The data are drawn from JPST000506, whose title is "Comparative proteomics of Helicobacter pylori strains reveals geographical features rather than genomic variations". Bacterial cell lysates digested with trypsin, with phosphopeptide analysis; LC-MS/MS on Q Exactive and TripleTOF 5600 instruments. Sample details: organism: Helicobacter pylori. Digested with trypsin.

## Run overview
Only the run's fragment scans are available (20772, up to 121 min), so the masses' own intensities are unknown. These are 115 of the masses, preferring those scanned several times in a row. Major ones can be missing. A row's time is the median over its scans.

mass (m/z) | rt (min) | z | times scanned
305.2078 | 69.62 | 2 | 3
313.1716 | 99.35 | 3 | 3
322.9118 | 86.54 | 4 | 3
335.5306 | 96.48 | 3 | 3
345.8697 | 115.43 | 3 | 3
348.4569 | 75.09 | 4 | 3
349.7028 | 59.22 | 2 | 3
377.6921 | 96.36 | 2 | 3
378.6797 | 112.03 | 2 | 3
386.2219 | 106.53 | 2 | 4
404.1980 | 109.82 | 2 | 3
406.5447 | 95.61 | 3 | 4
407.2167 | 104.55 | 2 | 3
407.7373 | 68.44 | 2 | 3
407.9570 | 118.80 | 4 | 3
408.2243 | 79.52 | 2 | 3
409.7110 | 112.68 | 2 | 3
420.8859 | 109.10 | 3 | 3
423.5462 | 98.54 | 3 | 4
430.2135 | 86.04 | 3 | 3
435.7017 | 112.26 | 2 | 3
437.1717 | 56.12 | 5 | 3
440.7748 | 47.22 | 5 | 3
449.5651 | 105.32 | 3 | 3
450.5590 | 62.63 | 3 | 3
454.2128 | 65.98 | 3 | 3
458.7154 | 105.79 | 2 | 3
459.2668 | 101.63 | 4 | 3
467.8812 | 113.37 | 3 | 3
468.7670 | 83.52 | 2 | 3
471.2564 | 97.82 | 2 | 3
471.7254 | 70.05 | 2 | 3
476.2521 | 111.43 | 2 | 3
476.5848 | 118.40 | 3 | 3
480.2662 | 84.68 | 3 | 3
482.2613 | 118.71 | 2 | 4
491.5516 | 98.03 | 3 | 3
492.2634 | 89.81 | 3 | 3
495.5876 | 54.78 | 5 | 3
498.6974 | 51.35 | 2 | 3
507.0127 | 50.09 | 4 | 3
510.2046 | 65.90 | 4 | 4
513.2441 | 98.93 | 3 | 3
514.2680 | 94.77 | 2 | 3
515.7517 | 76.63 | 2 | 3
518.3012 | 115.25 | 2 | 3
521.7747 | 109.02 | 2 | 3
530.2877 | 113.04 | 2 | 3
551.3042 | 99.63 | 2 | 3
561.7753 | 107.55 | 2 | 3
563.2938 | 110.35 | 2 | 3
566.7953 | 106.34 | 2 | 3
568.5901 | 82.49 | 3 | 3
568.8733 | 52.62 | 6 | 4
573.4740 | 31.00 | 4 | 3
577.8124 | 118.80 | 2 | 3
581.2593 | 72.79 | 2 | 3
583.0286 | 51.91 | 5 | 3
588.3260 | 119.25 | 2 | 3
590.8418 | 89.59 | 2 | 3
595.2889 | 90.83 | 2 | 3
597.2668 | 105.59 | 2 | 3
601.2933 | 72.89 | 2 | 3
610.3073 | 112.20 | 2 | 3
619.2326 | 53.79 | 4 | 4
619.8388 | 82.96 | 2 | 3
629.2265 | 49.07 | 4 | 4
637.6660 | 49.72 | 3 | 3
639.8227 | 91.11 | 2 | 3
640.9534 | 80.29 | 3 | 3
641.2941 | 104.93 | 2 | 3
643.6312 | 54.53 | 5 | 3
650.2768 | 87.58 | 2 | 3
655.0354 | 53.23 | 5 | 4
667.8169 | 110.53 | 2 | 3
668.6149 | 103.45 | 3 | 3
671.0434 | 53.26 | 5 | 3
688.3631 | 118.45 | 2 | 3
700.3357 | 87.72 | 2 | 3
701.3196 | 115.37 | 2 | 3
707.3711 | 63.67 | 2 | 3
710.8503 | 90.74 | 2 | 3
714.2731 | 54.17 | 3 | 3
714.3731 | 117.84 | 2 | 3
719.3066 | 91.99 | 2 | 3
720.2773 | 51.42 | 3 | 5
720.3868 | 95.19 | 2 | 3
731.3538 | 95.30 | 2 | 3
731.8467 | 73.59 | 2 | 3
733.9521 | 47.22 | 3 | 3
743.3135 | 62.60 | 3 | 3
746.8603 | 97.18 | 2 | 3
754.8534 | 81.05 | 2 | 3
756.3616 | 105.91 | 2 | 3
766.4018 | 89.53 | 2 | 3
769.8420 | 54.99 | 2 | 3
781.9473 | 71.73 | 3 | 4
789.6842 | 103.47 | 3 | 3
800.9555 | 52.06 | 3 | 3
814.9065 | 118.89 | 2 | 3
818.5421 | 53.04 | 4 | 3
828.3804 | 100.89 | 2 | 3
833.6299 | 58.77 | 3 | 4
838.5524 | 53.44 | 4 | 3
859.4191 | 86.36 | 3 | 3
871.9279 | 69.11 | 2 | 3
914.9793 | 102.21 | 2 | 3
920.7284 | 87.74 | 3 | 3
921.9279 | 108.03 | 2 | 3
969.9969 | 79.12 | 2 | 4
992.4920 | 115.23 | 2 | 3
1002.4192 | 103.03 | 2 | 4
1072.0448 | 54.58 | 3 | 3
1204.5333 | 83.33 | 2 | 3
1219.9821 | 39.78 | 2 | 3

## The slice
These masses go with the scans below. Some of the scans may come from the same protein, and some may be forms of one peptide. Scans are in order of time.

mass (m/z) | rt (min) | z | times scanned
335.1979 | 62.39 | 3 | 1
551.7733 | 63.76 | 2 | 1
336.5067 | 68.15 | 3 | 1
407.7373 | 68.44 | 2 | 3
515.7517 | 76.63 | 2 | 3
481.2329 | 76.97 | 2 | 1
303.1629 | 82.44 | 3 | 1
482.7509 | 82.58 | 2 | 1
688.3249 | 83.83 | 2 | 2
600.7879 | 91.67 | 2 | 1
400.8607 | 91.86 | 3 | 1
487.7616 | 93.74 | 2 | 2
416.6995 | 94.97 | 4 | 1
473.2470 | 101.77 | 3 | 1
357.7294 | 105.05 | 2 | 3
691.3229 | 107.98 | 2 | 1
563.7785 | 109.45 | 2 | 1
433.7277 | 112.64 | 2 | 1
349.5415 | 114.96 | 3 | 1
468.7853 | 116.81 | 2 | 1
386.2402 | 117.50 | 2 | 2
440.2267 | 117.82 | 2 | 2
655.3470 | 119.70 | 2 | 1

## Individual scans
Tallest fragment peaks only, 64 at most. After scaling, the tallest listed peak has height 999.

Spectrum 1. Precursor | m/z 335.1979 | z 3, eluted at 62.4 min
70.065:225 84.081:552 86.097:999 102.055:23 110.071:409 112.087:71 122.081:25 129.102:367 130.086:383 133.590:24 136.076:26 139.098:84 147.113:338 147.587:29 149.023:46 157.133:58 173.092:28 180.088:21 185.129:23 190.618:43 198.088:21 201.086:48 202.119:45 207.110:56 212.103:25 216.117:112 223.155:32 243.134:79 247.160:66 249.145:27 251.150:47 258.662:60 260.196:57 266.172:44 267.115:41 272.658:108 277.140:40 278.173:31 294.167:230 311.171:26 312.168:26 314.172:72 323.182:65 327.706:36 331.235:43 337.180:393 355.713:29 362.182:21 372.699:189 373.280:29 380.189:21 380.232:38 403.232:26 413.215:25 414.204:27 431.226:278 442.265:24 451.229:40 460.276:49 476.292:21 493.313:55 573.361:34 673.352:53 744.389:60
Sequence: RHHLEAIK
Match confidence: 99%
Protein: a variant or close relative of Valine--tRNA ligase (valS, P56000)
Matched peaks: 86.10 [imm(L/I)]; 84.08 [imm(K-NH3)]; 110.07 [imm(H)]; 337.18 [b5++]; 130.09 [y1-NH3+]; 129.10 [y1-H2O+]; 147.11 [y1+]; 431.23 [b3+]; 294.17 [b2+]; 372.70 [b6++]; 216.12 [b3++]; 272.66 [b4++]; 243.13 [int LE]; 314.17 [int LEA]; 112.09 [imm(R-NH3)]; 744.39 [b6+]; 157.13 [int AI-CO]; 260.20 [y2+]; 207.11 [b3-H2O++]; 673.35 [b5+]; 460.28 [y4+]; 201.09 [int EA]; 251.15 [int HL]; 266.17 [a2+]; 331.24 [y3+]; 277.14 [b2-NH3+]; 451.23 [int HLEA]; 573.36 [y5+]; 223.16 [int HL-CO]; 355.71 [y6++]; 147.59 [b2++]; 173.09 [int EA-CO]; 414.20 [b3-NH3+]; 403.23 [a3+]; 413.22 [b3-H2O+]; 442.27 [y4-H2O+]; 102.06 [imm(E)]; 185.13 [int AI]; 380.19 [int HLE]; 362.18 [int HLE-H2O]

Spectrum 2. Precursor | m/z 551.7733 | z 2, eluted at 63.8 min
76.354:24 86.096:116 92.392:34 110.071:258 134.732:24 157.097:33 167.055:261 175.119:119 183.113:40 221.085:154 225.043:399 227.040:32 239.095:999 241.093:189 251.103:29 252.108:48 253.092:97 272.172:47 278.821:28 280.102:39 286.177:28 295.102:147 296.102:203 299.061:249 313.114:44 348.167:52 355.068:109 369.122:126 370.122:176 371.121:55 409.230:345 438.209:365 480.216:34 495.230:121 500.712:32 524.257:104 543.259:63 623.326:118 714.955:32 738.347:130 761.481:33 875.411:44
Sequence: LNHDVDHPR
Match confidence: 99%
Protein: Glutamine--fructose-6-phosphate aminotransferase [isomerizing] (glmS, O26060)
Matched peaks: 438.21 [y7++]; 409.23 [y3+]; 110.07 [imm(H)]; 738.35 [y6+]; 495.23 [y8++]; 175.12 [y1+]; 623.33 [y5+]; 86.10 [imm(L/I)]; 524.26 [y4+]; 543.26 [parent-NH3++]; 348.17 [b3-NH3+]; 272.17 [y2+]; 875.41 [y7+]; 480.22 [b4+]

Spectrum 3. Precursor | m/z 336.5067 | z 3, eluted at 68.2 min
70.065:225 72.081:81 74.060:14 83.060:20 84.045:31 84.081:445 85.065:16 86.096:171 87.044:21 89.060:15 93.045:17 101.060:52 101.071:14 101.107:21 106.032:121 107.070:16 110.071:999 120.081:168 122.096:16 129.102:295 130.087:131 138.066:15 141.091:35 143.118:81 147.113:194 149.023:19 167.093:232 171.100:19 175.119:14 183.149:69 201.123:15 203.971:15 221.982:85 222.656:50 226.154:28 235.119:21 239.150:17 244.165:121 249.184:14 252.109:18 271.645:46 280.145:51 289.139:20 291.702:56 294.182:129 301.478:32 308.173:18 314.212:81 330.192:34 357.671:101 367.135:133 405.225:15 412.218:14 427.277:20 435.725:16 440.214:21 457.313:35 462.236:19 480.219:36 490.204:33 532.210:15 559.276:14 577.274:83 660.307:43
Sequence: HPIH(+57.02)GDFK
Match confidence: 70%
Other possibilities: HPIHGD(+57.02)FK 5%
Protein: 2-oxoglutarate synthase subunit alpha (BIZ48_02815, A0A0K9MSJ2), if the peptide is right
Matched peaks (best match): 110.07 [imm(H)]; 84.08 [imm(K-NH3)]; 129.10 [y1-H2O+]; 70.07 [imm(P)]; 147.11 [y1+]; 86.10 [imm(L/I)]; 120.08 [imm(F)]; 367.14 [int H(+57.02)GD]; 130.09 [y1-NH3+]; 294.18 [y2+]; 357.67 [b6++]; 577.27 [int PIH(+57.02)GD]; 271.65 [b4++]; 660.31 [y5+]; 480.22 [int IH(+57.02)GD]; 330.19 [b3-H2O+]; 235.12 [b2+]; 101.11 [imm(K)]; 252.11 [int H(+57.02)G]; 308.17 [int IH(+57.02)]; 435.73 [y7++]; 405.23 [int PIH(+57.02)]; 74.06 [y1++]

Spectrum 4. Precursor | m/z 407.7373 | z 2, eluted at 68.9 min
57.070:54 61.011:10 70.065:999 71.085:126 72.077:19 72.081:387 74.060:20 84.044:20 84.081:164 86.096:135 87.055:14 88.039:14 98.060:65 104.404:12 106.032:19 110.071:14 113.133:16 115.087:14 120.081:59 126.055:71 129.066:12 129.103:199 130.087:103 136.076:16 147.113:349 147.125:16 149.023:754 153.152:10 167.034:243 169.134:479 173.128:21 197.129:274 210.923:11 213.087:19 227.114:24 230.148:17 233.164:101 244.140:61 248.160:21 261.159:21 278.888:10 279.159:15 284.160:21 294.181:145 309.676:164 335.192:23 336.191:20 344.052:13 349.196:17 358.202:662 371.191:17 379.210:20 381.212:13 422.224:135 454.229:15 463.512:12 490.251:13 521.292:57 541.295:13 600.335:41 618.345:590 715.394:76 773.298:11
Sequence: VPPVSSTK
Match confidence: 99%
Protein: 3-oxoacyl-[acyl-carrier-protein] synthase 2 (AM496_03535, A0ABD4B6A9)
Matched peaks: 70.07 [imm(P)]; 358.20 [y7++]; 618.35 [y6+]; 169.13 [a2+]; 72.08 [imm(V)]; 147.11 [y1+]; 197.13 [b2+]; 129.10 [y1-H2O+]; 309.68 [y6++]; 84.08 [imm(K-NH3)]; 294.18 [b3+]; 422.22 [y4+]; 130.09 [y1-NH3+]; 715.39 [y7+]; 521.29 [y5+]; 600.34 [y6-H2O+]; 335.19 [y3+]; 284.16 [int PVS]; 248.16 [y2+]; 74.06 [imm(T)]; 349.20 [y7-H2O++]; 371.19 [int PVSS]; 230.15 [y2-H2O+]; 381.21 [int PPVS]

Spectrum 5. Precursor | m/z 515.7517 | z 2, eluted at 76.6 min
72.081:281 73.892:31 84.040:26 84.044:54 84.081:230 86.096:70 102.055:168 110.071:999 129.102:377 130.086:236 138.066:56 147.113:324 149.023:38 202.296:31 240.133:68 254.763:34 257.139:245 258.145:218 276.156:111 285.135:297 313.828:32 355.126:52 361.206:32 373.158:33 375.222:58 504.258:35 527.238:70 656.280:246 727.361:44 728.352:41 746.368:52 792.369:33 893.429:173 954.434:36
Sequence: HFQNEVEK
Match confidence: 99%
Protein: Glycolate oxidase subunit GlcD (B0X56_02965, A0ABD6QXW4)
Matched peaks: 110.07 [imm(H)]; 129.10 [y1-H2O+]; 147.11 [y1+]; 285.14 [b2+]; 72.08 [imm(V)]; 656.28 [b5+]; 257.14 [a2+]; 130.09 [y1-NH3+]; 84.08 [imm(K-NH3)]; 258.15 [y2-H2O+]; 893.43 [y7+]; 102.06 [imm(E)]; 276.16 [y2+]; 527.24 [b4+]; 375.22 [y3+]; 84.04 [imm(E-H2O)]; 746.37 [y6+]; 728.35 [y6-H2O+]

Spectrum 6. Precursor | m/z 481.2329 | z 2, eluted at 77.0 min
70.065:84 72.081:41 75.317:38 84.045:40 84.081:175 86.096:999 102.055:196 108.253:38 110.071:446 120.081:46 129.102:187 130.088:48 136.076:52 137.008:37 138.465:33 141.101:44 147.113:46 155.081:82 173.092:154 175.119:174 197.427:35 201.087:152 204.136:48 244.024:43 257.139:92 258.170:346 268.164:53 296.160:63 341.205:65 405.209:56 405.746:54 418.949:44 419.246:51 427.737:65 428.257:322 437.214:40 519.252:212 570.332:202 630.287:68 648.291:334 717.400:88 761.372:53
Sequence: EAIENTER
Match confidence: 90%
Protein: Valine--tRNA ligase (valS, P56000)
Matched peaks: 86.10 [imm(L/I)]; 648.29 [y5+]; 519.25 [y4+]; 102.06 [a1+]; 175.12 [y1+]; 173.09 [a2+]; 201.09 [b2+]; 630.29 [y5-H2O+]; 296.16 [b3-H2O+]; 405.21 [y3+]; 761.37 [y6+]; 84.05 [imm(E-H2O)]

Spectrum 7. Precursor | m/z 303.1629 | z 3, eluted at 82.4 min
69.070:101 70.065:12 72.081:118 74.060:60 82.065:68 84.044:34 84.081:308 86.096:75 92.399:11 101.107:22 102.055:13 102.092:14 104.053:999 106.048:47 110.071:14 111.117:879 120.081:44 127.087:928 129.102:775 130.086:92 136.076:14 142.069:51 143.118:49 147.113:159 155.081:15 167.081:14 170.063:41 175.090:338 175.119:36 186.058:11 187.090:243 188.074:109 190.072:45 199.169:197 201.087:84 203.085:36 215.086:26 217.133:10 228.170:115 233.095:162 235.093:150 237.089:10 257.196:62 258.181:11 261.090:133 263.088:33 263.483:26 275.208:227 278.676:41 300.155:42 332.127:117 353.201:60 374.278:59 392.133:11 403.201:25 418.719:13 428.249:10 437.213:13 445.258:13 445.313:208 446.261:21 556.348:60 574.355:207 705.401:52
Sequence: AMMEAVKK
Match confidence: 99%
Protein: Putative peptidyl-prolyl cis-trans isomerase jhp_0161 (jhp_0161, Q9ZMQ7) (or a close relative)
Matched peaks: 104.05 [imm(M)]; 129.10 [y1-H2O+]; 175.09 [a2+]; 84.08 [imm(K-NH3)]; 275.21 [y2+]; 445.31 [y4+]; 574.36 [y5+]; 147.11 [y1+]; 72.08 [imm(V)]; 332.13 [int MEA]; 130.09 [y1-NH3+]; 257.20 [y2-H2O+]; 556.35 [y5-H2O+]; 74.06 [y1++]; 353.20 [y6++]; 374.28 [y3+]; 705.40 [y6+]; 300.16 [int EAV]; 278.68 [y5-H2O++]; 203.09 [b2+]; 84.04 [imm(E-H2O)]; 101.11 [imm(K)]; 418.72 [y7++]; 102.06 [imm(E)]; 392.13 [int MME]; 258.18 [y2-NH3+]; 428.25 [int EAVK]

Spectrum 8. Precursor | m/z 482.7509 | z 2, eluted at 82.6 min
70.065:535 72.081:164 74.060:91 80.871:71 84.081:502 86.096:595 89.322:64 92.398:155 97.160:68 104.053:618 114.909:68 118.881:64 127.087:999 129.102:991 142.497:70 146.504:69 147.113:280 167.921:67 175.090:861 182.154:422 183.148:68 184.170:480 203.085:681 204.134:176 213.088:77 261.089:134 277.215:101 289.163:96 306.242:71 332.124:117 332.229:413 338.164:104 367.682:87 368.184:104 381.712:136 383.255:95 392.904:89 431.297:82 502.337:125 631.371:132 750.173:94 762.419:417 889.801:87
Against scan 7, this peptide measures about 57.02 Da heavier. Shared peaks include scan 7's b2+ and y1+. Moved by the same mass: scan 7's y2+ to 332.23, y3+ to 431.30, y4+ to 502.34, y5+ to 631.37, y6+ to 762.42.
Sequence: AMMEAVK(+57.02)K
Match confidence: 75%
Protein: Putative peptidyl-prolyl cis-trans isomerase jhp_0161 (jhp_0161, Q9ZMQ7) (or a close relative), if the peptide is right
Matched peaks: 129.10 [y1-H2O+]; 175.09 [a2+]; 203.09 [b2+]; 104.05 [imm(M)]; 84.08 [imm(K-NH3)]; 762.42 [y6+]; 332.23 [y2+]; 147.11 [y1+]; 72.08 [imm(V)]; 381.71 [y6++]; 631.37 [y5+]; 502.34 [y4+]; 431.30 [y3+]

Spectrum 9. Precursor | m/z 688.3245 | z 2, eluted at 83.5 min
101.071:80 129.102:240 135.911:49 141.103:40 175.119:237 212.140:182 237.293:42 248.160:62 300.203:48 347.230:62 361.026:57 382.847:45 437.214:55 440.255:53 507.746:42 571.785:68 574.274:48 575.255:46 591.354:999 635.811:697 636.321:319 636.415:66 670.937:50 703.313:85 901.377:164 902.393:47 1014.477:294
Sequence: unassigned

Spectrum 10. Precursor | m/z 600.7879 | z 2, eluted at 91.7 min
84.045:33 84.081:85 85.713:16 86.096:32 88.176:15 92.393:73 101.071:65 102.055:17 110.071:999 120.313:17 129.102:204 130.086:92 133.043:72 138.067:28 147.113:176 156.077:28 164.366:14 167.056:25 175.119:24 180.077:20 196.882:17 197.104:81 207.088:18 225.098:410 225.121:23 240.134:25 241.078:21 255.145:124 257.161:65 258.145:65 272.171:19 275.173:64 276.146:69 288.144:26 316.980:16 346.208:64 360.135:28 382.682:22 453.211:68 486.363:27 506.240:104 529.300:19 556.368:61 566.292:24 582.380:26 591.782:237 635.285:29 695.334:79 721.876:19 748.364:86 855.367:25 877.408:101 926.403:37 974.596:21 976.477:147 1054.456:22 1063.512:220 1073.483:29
Sequence: HSVELEC(+57.02)AQK
Match confidence: 99%
Protein: 7-cyano-7-deazaguanine synthase (queC, A0A086RTZ9)
Matched peaks: 110.07 [imm(H)]; 225.10 [b2+]; 591.78 [parent-H2O++]; 1063.51 [y9+]; 129.10 [y1-H2O+]; 147.11 [y1+]; 976.48 [y8+]; 506.24 [y4+]; 877.41 [y7+]; 130.09 [y1-NH3+]; 748.36 [y6+]; 84.08 [imm(K-NH3)]; 197.10 [a2+]; 695.33 [b6+]; 133.04 [imm(C(cam))]; 453.21 [b4+]; 258.15 [y2-NH3+]; 257.16 [y2-H2O+]; 101.07 [imm(Q)]; 346.21 [y3+]; 275.17 [y2+]; 926.40 [b8+]; 84.05 [imm(E-H2O)]; 86.10 [imm(L/I)]; 635.29 [y5+]; 360.14 [int C(+57.02)AQ]; 855.37 [b7+]; 566.29 [b5+]; 1054.46 [b9+]; 207.09 [b2-H2O+]; 102.06 [imm(E)]

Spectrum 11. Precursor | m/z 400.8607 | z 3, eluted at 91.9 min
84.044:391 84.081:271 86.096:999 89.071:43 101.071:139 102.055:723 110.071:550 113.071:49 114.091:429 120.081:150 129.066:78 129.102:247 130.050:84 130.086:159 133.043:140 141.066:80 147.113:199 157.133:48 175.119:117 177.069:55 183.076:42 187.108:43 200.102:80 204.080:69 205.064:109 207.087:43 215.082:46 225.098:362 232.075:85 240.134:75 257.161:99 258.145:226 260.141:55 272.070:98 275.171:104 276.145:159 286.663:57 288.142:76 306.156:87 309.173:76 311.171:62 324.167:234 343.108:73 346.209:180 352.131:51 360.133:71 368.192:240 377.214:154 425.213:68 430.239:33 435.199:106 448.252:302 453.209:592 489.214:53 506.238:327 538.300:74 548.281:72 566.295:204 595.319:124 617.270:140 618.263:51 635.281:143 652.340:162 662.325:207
The same neutral mass as scan 10, at another charge and at about the same time. Recurring here: that scan's b2+, b4+, b5+, y1+, y2+, y3+, y4+ and y5+.
Sequence: HSVELEC(+57.02)AQK
Match confidence: 99%
Protein: 7-cyano-7-deazaguanine synthase (queC, A0A086RTZ9)
Matched peaks: 86.10 [imm(L/I)]; 102.06 [imm(E)]; 453.21 [b4+]; 110.07 [imm(H)]; 84.04 [imm(E-H2O)]; 225.10 [b2+]; 506.24 [y4+]; 84.08 [imm(K-NH3)]; 129.10 [y1-H2O+]; 324.17 [b3+]; 258.15 [y2-NH3+]; 566.30 [b5+]; 147.11 [y1+]; 346.21 [y3+]; 130.09 [y1-NH3+]; 635.28 [y5+]; 617.27 [y5-H2O+]; 133.04 [imm(C(cam))]; 101.07 [imm(Q)]; 435.20 [b4-H2O+]; 275.17 [y2+]; 257.16 [y2-H2O+]; 306.16 [b3-H2O+]; 232.08 [int C(+57.02)A]; 200.10 [int AQ]; 538.30 [a5+]; 548.28 [b5-H2O+]; 360.13 [int C(+57.02)AQ]; 204.08 [int C(+57.02)A-CO]; 425.21 [a4+]; 489.21 [y4-NH3+]; 187.11 [int SV]; 207.09 [b2-H2O+]

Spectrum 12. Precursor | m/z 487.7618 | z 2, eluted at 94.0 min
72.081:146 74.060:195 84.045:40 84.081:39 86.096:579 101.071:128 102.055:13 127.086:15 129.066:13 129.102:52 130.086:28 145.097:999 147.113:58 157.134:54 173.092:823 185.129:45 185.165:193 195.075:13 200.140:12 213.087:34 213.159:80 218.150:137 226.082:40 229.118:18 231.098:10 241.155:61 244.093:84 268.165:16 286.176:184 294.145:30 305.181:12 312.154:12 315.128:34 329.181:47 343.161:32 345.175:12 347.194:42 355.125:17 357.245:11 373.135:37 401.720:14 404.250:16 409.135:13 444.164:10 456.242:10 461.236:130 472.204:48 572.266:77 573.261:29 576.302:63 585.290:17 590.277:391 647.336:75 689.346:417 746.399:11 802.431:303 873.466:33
Sequence: TALVENEAK
Match confidence: 99%
Protein: Putative peptidyl-prolyl cis-trans isomerase jhp_0161 (jhp_0161, Q9ZMQ7) (or a close relative)
Matched peaks: 145.10 [a2+]; 173.09 [b2+]; 86.10 [imm(L/I)]; 689.35 [y6+]; 590.28 [y5+]; 802.43 [y7+]; 74.06 [a1+]; 185.17 [int LV-CO]; 286.18 [b3+]; 72.08 [imm(V)]; 218.15 [y2+]; 461.24 [y4+]; 244.09 [int EN]; 213.16 [int LV]; 572.27 [y5-H2O+]; 147.11 [y1+]; 157.13 [int AL-CO]; 129.10 [y1-H2O+]; 472.20 [int VENE]; 329.18 [y3-H2O+]; 185.13 [int AL]; 347.19 [y3+]; 226.08 [int EN-H2O]; 84.05 [imm(E-H2O)]; 84.08 [imm(K-NH3)]; 373.14 [int ENE]; 315.13 [int NEA]; 873.47 [y8+]; 343.16 [int VEN]; 130.09 [y1-NH3+]; 229.12 [int VE]; 355.13 [int ENE-H2O]; 268.17 [b3-H2O+]; 401.72 [y7++]; 102.06 [imm(E)]; 200.14 [y2-H2O+]; 345.18 [y6++]; 456.24 [int LVEN]

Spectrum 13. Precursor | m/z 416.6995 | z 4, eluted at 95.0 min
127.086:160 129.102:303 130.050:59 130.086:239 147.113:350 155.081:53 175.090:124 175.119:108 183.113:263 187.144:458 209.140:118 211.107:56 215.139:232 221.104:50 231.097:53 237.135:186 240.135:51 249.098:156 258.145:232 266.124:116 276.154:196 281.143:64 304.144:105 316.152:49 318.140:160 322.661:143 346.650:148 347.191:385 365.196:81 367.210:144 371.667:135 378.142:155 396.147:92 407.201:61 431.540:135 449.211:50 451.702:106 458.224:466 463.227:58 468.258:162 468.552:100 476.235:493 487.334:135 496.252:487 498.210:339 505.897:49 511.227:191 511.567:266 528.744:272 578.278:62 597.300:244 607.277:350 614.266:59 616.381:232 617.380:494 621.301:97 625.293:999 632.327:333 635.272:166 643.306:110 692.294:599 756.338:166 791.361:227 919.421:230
Sequence: IEEHVHQVGHC(+57.02)YR
Match confidence: 99%
Protein: a variant or close relative of Valine--tRNA ligase (valS, P56000)
Matched peaks: 692.29 [y5+]; 498.21 [y3+]; 528.74 [y8++]; 215.14 [a2+]; 919.42 [y7+]; 791.36 [y6+]; 635.27 [y4+]; 318.14 [y4++]; 346.65 [y5++]; 431.54 [y10+++]; 175.12 [y1+]; 451.70 [y7-NH3++]; 365.20 [int VHQ]; 578.28 [y9++]

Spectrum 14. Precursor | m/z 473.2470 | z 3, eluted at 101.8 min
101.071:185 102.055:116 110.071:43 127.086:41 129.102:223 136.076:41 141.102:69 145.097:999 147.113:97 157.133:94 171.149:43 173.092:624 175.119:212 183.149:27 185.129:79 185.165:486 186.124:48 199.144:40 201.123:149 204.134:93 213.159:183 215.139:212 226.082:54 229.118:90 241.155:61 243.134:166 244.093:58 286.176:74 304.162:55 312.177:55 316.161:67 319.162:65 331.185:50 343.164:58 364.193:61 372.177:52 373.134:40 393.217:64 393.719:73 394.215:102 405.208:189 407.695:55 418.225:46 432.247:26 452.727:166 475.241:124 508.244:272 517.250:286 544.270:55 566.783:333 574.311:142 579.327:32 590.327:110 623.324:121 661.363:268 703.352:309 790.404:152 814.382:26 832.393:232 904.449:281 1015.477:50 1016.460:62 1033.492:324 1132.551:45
Relative to scan 12, this peptide measures about 443.21 Da heavier. The peaks in common include scan 12's b2+ and b3+. Moved by the same mass: scan 12's y1+ to 590.33 (y4+ here), y2+ to 661.36 (y5+ here), y3+ to 790.40 (y6+ here), y4+ to 904.45 (y7+ here), y5+ to 1033.49 (y8+ here).
Sequence: TALVENEAK(+57.02)TER
Match confidence: 90%
Protein: a variant or close relative of Putative peptidyl-prolyl cis-trans isomerase jhp_0161 (jhp_0161, Q9ZMQ7)
Matched peaks: 145.10 [a2+]; 173.09 [b2+]; 185.17 [int LV-CO]; 566.78 [y9++]; 1033.49 [y8+]; 517.25 [y8++]; 904.45 [y7+]; 508.24 [y8-H2O++]; 661.36 [y5+]; 175.12 [y1+]; 405.21 [y3+]; 213.16 [int LV]; 452.73 [y7++]; 790.40 [y6+]; 201.12 [int VE-CO]; 623.32 [y10++]; 102.06 [imm(E)]; 590.33 [y4+]; 157.13 [int AL-CO]; 229.12 [int VE]; 185.13 [int AL]; 286.18 [b3+]; 1016.46 [y8-NH3+]; 343.16 [int VEN]; 244.09 [int EN]; 304.16 [y2+]; 226.08 [int EN-H2O]; 1015.48 [y8-H2O+]; 331.19 [y5++]; 1132.55 [y9+]; 373.13 [int ENE]

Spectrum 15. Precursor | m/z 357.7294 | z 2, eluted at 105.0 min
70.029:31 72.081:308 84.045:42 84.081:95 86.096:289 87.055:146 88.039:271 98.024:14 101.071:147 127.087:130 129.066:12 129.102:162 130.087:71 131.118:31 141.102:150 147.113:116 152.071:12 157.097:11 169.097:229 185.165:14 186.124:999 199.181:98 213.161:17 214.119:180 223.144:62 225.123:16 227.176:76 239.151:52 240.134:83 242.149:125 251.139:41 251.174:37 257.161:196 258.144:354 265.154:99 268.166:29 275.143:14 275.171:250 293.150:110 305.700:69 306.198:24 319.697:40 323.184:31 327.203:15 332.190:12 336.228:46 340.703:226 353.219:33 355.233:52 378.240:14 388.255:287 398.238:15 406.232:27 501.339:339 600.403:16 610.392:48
Sequence: NVLGAIK
Match confidence: 35%
Protein: L-serine dehydratase (sdaA, P56072), if the peptide is right
Matched peaks: 186.12 [a2+]; 501.34 [y5+]; 72.08 [imm(V)]; 86.10 [imm(L/I)]; 388.26 [y4+]; 214.12 [b2+]; 129.10 [y1-H2O+]; 101.07 [int GA-CO]; 87.06 [a1+]; 242.15 [int LGA]; 147.11 [y1+]; 84.08 [imm(K-NH3)]; 130.09 [y1-NH3+]; 355.23 [int LGAI]; 251.17 [y5++]; 213.16 [int VL]; 600.40 [y6+]; 327.20 [b3+]; 185.17 [int VL-CO]; 129.07 [int GA]

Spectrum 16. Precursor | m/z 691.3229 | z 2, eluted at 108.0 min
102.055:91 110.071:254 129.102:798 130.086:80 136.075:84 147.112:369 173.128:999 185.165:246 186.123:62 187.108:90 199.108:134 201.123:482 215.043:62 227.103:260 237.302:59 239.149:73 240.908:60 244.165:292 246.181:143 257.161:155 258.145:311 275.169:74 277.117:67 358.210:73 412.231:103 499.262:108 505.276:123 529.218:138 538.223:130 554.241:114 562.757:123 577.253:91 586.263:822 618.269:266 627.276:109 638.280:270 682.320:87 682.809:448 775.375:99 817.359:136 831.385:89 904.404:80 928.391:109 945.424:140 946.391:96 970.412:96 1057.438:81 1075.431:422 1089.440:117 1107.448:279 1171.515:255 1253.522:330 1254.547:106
Sequence: KGYEEFESHQK
Match confidence: 99%
Protein: 7-cyano-7-deazaguanine synthase (queC, A0A086RTZ9)
Matched peaks: 129.10 [y1-H2O+]; 682.81 [parent-NH3++]; 147.11 [y1+]; 1253.52 [y10+]; 258.15 [y2-NH3+]; 618.27 [b10++]; 110.07 [imm(H)]; 257.16 [y2-H2O+]; 554.24 [b9++]; 627.28 [y10++]; 499.26 [y4+]; 412.23 [y3+]; 775.38 [y6+]; 970.41 [b8+]; 102.06 [imm(E)]; 682.32 [parent-H2O++]; 136.08 [imm(Y)]; 130.09 [y1-NH3+]; 904.40 [y7+]; 275.17 [y2+]; 186.12 [b2+]

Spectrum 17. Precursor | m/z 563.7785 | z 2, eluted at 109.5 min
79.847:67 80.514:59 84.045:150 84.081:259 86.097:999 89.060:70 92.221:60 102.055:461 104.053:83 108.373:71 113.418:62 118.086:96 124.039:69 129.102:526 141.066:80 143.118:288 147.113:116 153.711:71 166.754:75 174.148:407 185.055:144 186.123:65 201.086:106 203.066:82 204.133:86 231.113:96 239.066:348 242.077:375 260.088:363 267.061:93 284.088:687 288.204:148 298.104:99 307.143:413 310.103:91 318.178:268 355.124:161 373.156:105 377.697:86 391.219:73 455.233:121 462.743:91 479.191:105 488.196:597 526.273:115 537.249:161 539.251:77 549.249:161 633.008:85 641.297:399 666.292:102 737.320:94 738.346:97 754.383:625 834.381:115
Sequence: DSGILDAH(+57.02)NK
Match confidence: 40%
Other possibilities: DSGILDAHNK(+57.02) 10%
Protein: a variant or close relative of 3-oxoacyl-[acyl-carrier-protein] synthase 2 (AM496_03535, A0ABD4B6A9), if the peptide is right
Matched peaks (best match): 86.10 [imm(L/I)]; 754.38 [y6+]; 129.10 [y1-H2O+]; 641.30 [y5+]; 242.08 [b3-H2O+]; 260.09 [b3+]; 84.08 [imm(K-NH3)]; 185.06 [b2-H2O+]; 455.23 [y3+]; 147.11 [y1+]; 526.27 [y4+]; 462.74 [y8++]; 377.70 [y6++]; 203.07 [b2+]

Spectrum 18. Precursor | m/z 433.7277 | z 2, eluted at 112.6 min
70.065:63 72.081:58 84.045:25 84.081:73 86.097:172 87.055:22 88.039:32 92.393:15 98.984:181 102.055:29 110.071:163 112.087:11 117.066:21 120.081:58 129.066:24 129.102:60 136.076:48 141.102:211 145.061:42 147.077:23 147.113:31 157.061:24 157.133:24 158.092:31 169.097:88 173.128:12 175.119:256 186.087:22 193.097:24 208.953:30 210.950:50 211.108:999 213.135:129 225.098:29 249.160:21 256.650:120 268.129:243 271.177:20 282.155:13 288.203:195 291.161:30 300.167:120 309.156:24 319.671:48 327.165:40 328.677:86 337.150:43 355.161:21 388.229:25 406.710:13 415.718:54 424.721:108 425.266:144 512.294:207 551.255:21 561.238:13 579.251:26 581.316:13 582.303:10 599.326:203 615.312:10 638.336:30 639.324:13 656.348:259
Sequence: IN(-17.03)GSSHLR
Match confidence: 75%
Protein: ABC transporter permease (EC574_00550, A0A0L6D7V0), if the peptide is right
Matched peaks: 211.11 [b2+]; 656.35 [y6+]; 175.12 [y1+]; 268.13 [b3+]; 512.29 [y4+]; 599.33 [y5+]; 288.20 [y2+]; 86.10 [imm(L/I)]; 110.07 [imm(H)]; 425.27 [y3+]; 300.17 [y5++]; 256.65 [y4++]; 424.72 [parent-H2O++]; 328.68 [y6++]; 319.67 [y6-H2O++]; 337.15 [b4-H2O+]; 145.06 [int GS]; 327.17 [a4+]; 158.09 [y1-NH3+]; 638.34 [y6-H2O+]; 291.16 [y5-H2O++]; 225.10 [int SH]; 579.25 [b6+]; 193.10 [b2-H2O+]; 551.26 [a6+]; 117.07 [int GS-CO]; 355.16 [b4+]; 271.18 [y2-NH3+]; 561.24 [b6-H2O+]; 639.32 [y6-NH3+]; 581.32 [y5-H2O+]; 112.09 [imm(R-NH3)]; 582.30 [y5-NH3+]

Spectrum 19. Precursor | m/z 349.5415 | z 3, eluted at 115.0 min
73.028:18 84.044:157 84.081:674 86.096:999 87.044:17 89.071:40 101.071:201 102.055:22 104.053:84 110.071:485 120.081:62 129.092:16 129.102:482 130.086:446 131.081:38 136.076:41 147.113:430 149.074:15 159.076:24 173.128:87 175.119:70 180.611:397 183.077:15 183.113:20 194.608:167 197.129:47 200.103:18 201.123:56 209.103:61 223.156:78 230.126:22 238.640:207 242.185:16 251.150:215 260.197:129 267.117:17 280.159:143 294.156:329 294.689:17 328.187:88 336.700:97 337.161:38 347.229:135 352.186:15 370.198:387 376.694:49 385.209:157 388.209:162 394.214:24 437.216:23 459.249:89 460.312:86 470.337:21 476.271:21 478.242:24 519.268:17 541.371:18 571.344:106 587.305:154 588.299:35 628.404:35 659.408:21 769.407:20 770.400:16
Sequence: HLHAQISLK
Match confidence: 99%
Protein: Transcription-repair-coupling factor (mfd, A0A7K1NZH9)
Matched peaks: 86.10 [imm(L/I)]; 84.08 [imm(K-NH3)]; 110.07 [imm(H)]; 129.10 [y1-H2O+]; 130.09 [y1-NH3+]; 147.11 [y1+]; 370.20 [b3-H2O+]; 294.16 [b5++]; 251.15 [b2+]; 101.07 [imm(Q)]; 194.61 [b3++]; 388.21 [b3+]; 84.04 [imm(Q-NH3)]; 385.21 [b7-H2O++]; 587.31 [b5+]; 347.23 [y3+]; 260.20 [y2+]; 571.34 [y5-NH3+]; 459.25 [b4+]; 173.13 [int IS-CO]; 460.31 [y4+]; 223.16 [a2+]; 209.10 [int HA]; 201.12 [int IS]; 337.16 [int HAQ]; 394.21 [b7++]; 230.13 [b4++]; 659.41 [y6+]; 769.41 [b7-H2O+]; 183.11 [int IS-H2O]; 200.10 [int AQ]; 294.69 [y5++]; 242.19 [y2-H2O+]; 770.40 [b7-NH3+]

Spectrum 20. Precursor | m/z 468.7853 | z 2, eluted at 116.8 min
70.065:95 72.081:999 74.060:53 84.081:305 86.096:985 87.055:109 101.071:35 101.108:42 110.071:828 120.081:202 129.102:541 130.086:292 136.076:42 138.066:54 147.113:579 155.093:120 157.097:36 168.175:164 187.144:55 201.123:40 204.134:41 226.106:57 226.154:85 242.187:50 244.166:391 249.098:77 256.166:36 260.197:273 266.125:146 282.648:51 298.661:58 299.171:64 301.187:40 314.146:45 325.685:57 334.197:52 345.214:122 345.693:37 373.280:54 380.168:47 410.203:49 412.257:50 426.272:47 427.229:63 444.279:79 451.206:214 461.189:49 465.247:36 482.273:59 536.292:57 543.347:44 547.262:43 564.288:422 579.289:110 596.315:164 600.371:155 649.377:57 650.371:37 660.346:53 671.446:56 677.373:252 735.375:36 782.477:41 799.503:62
Sequence: HQNALILK
Match confidence: 50%
Other possibilities: HQNALIIK 50%
Protein: L-serine dehydratase (sdaA, P56072)
Matched peaks (best match): 86.10 [imm(L/I)]; 110.07 [imm(H)]; 147.11 [y1+]; 129.10 [y1-H2O+]; 564.29 [b5+]; 84.08 [imm(K-NH3)]; 130.09 [y1-NH3+]; 260.20 [y2+]; 677.37 [b6+]; 451.21 [b4+]; 266.13 [b2+]; 87.06 [imm(N)]; 249.10 [b2-NH3+]; 299.17 [int NAL]; 427.23 [int QNAL]; 799.50 [y7+]; 226.11 [b4++]; 536.29 [a5+]; 649.38 [a6+]; 671.45 [y6+]; 373.28 [y3+]; 660.35 [b6-NH3+]; 282.65 [b5++]; 242.19 [y2-H2O+]; 412.26 [int NALI]; 380.17 [b3+]; 314.15 [int QNA]; 547.26 [b5-NH3+]; 101.11 [imm(K)]; 782.48 [y7-NH3+]; 101.07 [imm(Q)]

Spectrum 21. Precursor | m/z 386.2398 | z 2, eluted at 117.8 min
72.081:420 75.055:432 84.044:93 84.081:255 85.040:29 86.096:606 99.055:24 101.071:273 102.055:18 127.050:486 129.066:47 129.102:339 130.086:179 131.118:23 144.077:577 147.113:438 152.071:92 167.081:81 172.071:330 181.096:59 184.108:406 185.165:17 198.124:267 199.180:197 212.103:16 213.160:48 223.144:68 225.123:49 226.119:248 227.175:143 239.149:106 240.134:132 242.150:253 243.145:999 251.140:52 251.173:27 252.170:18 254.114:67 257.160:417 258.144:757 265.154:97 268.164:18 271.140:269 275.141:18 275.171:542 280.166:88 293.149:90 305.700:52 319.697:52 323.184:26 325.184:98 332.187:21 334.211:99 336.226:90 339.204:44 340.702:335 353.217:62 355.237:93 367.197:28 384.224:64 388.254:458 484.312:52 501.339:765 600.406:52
Sequence: (+57.02)-NVLGAIK
Match confidence: 70%
Protein: L-serine dehydratase (sdaA, P56072), if the peptide is right
Matched peaks: 243.15 [a2+]; 501.34 [y5+]; 86.10 [imm(L/I)]; 144.08 [a1+]; 388.25 [y4+]; 147.11 [y1+]; 72.08 [imm(V)]; 129.10 [y1-H2O+]; 172.07 [b1+]; 101.07 [int GA-CO]; 271.14 [b2+]; 84.08 [imm(K-NH3)]; 242.15 [int LGA]; 130.09 [y1-NH3+]; 254.11 [b2-NH3+]; 384.22 [b3+]; 600.41 [y6+]; 484.31 [y5-NH3+]; 213.16 [int VL]; 129.07 [int GA]; 367.20 [b3-NH3+]; 251.17 [y5++]; 185.17 [int VL-CO]

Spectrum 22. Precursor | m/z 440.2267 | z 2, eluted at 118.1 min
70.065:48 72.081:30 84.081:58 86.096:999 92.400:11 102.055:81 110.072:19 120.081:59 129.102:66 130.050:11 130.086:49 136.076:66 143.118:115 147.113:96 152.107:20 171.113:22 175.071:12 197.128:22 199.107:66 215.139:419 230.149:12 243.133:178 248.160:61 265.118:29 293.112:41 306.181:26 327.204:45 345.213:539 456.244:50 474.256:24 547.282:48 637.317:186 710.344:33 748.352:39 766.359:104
Sequence: LEYEPTK
Match confidence: 99%
Protein: Transcription termination factor Rho (rho, P56466)
Matched peaks: 86.10 [imm(L/I)]; 345.21 [y3+]; 215.14 [a2+]; 637.32 [y5+]; 243.13 [b2+]; 766.36 [y6+]; 147.11 [y1+]; 102.06 [imm(E)]; 136.08 [imm(Y)]; 129.10 [y1-H2O+]; 199.11 [int PT]; 248.16 [y2+]; 84.08 [imm(K-NH3)]; 456.24 [y4-H2O+]; 130.09 [y1-NH3+]; 70.07 [imm(P)]; 327.20 [y3-H2O+]; 293.11 [int EY]; 748.35 [y6-H2O+]; 265.12 [int EY-CO]; 474.26 [y4+]; 171.11 [int PT-CO]; 230.15 [y2-H2O+]

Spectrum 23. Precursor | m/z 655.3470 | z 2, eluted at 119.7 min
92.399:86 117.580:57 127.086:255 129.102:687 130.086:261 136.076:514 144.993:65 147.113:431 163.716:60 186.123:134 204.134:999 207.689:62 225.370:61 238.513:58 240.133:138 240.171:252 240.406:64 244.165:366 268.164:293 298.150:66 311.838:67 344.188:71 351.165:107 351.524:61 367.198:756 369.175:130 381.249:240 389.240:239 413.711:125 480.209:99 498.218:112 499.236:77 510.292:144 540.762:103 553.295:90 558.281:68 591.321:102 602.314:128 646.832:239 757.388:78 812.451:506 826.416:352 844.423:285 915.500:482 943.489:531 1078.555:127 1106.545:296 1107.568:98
Sequence: RNASQSISVYGK
Match confidence: 90%
Protein: Glycolate oxidase subunit GlcD (B0X56_02965, A0ABD6QXW4)
Matched peaks: 204.13 [y2+]; 367.20 [y3+]; 129.10 [y1-H2O+]; 943.49 [b9+]; 136.08 [imm(Y)]; 915.50 [a9+]; 147.11 [y1+]; 826.42 [b8-H2O+]; 1106.55 [b10+]; 844.42 [b8+]; 130.09 [y1-NH3+]; 646.83 [parent-NH3++]; 186.12 [y2-H2O+]; 1078.56 [a10+]; 413.71 [b8-H2O++]; 553.30 [y5+]; 757.39 [b7+]

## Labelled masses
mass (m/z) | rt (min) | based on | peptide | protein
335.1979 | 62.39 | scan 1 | RHHLEAIK | a variant or close relative of valS
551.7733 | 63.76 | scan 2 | LNHDVDHPR | glmS
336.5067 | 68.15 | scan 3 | HPIH(+57.02)GDFK (uncertain) | 2-oxoglutarate synthase subunit alpha (A0A0K9MSJ2), if the peptide is right
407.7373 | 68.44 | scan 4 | VPPVSSTK | 3-oxoacyl-[acyl-carrier-protein] synthase 2 (A0ABD4B6A9)
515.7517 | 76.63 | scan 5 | HFQNEVEK | Glycolate oxidase subunit GlcD (A0ABD6QXW4)
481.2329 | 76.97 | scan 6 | EAIENTER | valS
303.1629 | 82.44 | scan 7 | AMMEAVKK | jhp_0161 (or a close relative)
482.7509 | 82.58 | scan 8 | AMMEAVK(+57.02)K (uncertain) | jhp_0161 (or a close relative), if the peptide is right
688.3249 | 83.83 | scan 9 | unknown | -
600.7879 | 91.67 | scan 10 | HSVELEC(+57.02)AQK | queC
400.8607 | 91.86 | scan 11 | HSVELEC(+57.02)AQK | queC
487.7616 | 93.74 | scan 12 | TALVENEAK | jhp_0161 (or a close relative)
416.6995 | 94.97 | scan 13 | IEEHVHQVGHC(+57.02)YR | a variant or close relative of valS
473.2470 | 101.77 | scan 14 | TALVENEAK(+57.02)TER | a variant or close relative of jhp_0161
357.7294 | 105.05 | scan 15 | NVLGAIK (only a guess) | sdaA, if the peptide is right
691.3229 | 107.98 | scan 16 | KGYEEFESHQK | queC
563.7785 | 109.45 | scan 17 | DSGILDAH(+57.02)NK (only a guess) | a variant or close relative of 3-oxoacyl-[acyl-carrier-protein] synthase 2 (A0ABD4B6A9), if the peptide is right
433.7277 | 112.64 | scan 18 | IN(-17.03)GSSHLR (uncertain) | ABC transporter permease (A0A0L6D7V0), if the peptide is right
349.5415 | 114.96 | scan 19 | HLHAQISLK | mfd
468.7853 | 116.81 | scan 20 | HQNALILK (I or L uncertain) | sdaA
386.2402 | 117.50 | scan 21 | (+57.02)-NVLGAIK (uncertain) | sdaA, if the peptide is right
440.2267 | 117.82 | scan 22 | LEYEPTK | rho
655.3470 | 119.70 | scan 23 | RNASQSISVYGK | Glycolate oxidase subunit GlcD (A0ABD6QXW4)

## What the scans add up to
- Scans 1, 6 and 13: 3 peptides of Valine--tRNA ligase (valS, P56000) or of its close relatives.
- Scans 5 and 23: 2 peptides of Glycolate oxidase subunit GlcD (B0X56_02965, A0ABD6QXW4). These scans cover residues 117-124 and 325-336 of its 459 residues.
- Scans 7, 12 and 14: 3 peptides of Putative peptidyl-prolyl cis-trans isomerase jhp_0161 (jhp_0161, Q9ZMQ7) or of its close relatives. Scan 8 may belong here too.
- Scans 10, 11 and 16: 2 peptides of 7-cyano-7-deazaguanine synthase (queC, A0A086RTZ9). These scans cover residues 41-50 and 216-226 of its 226 residues.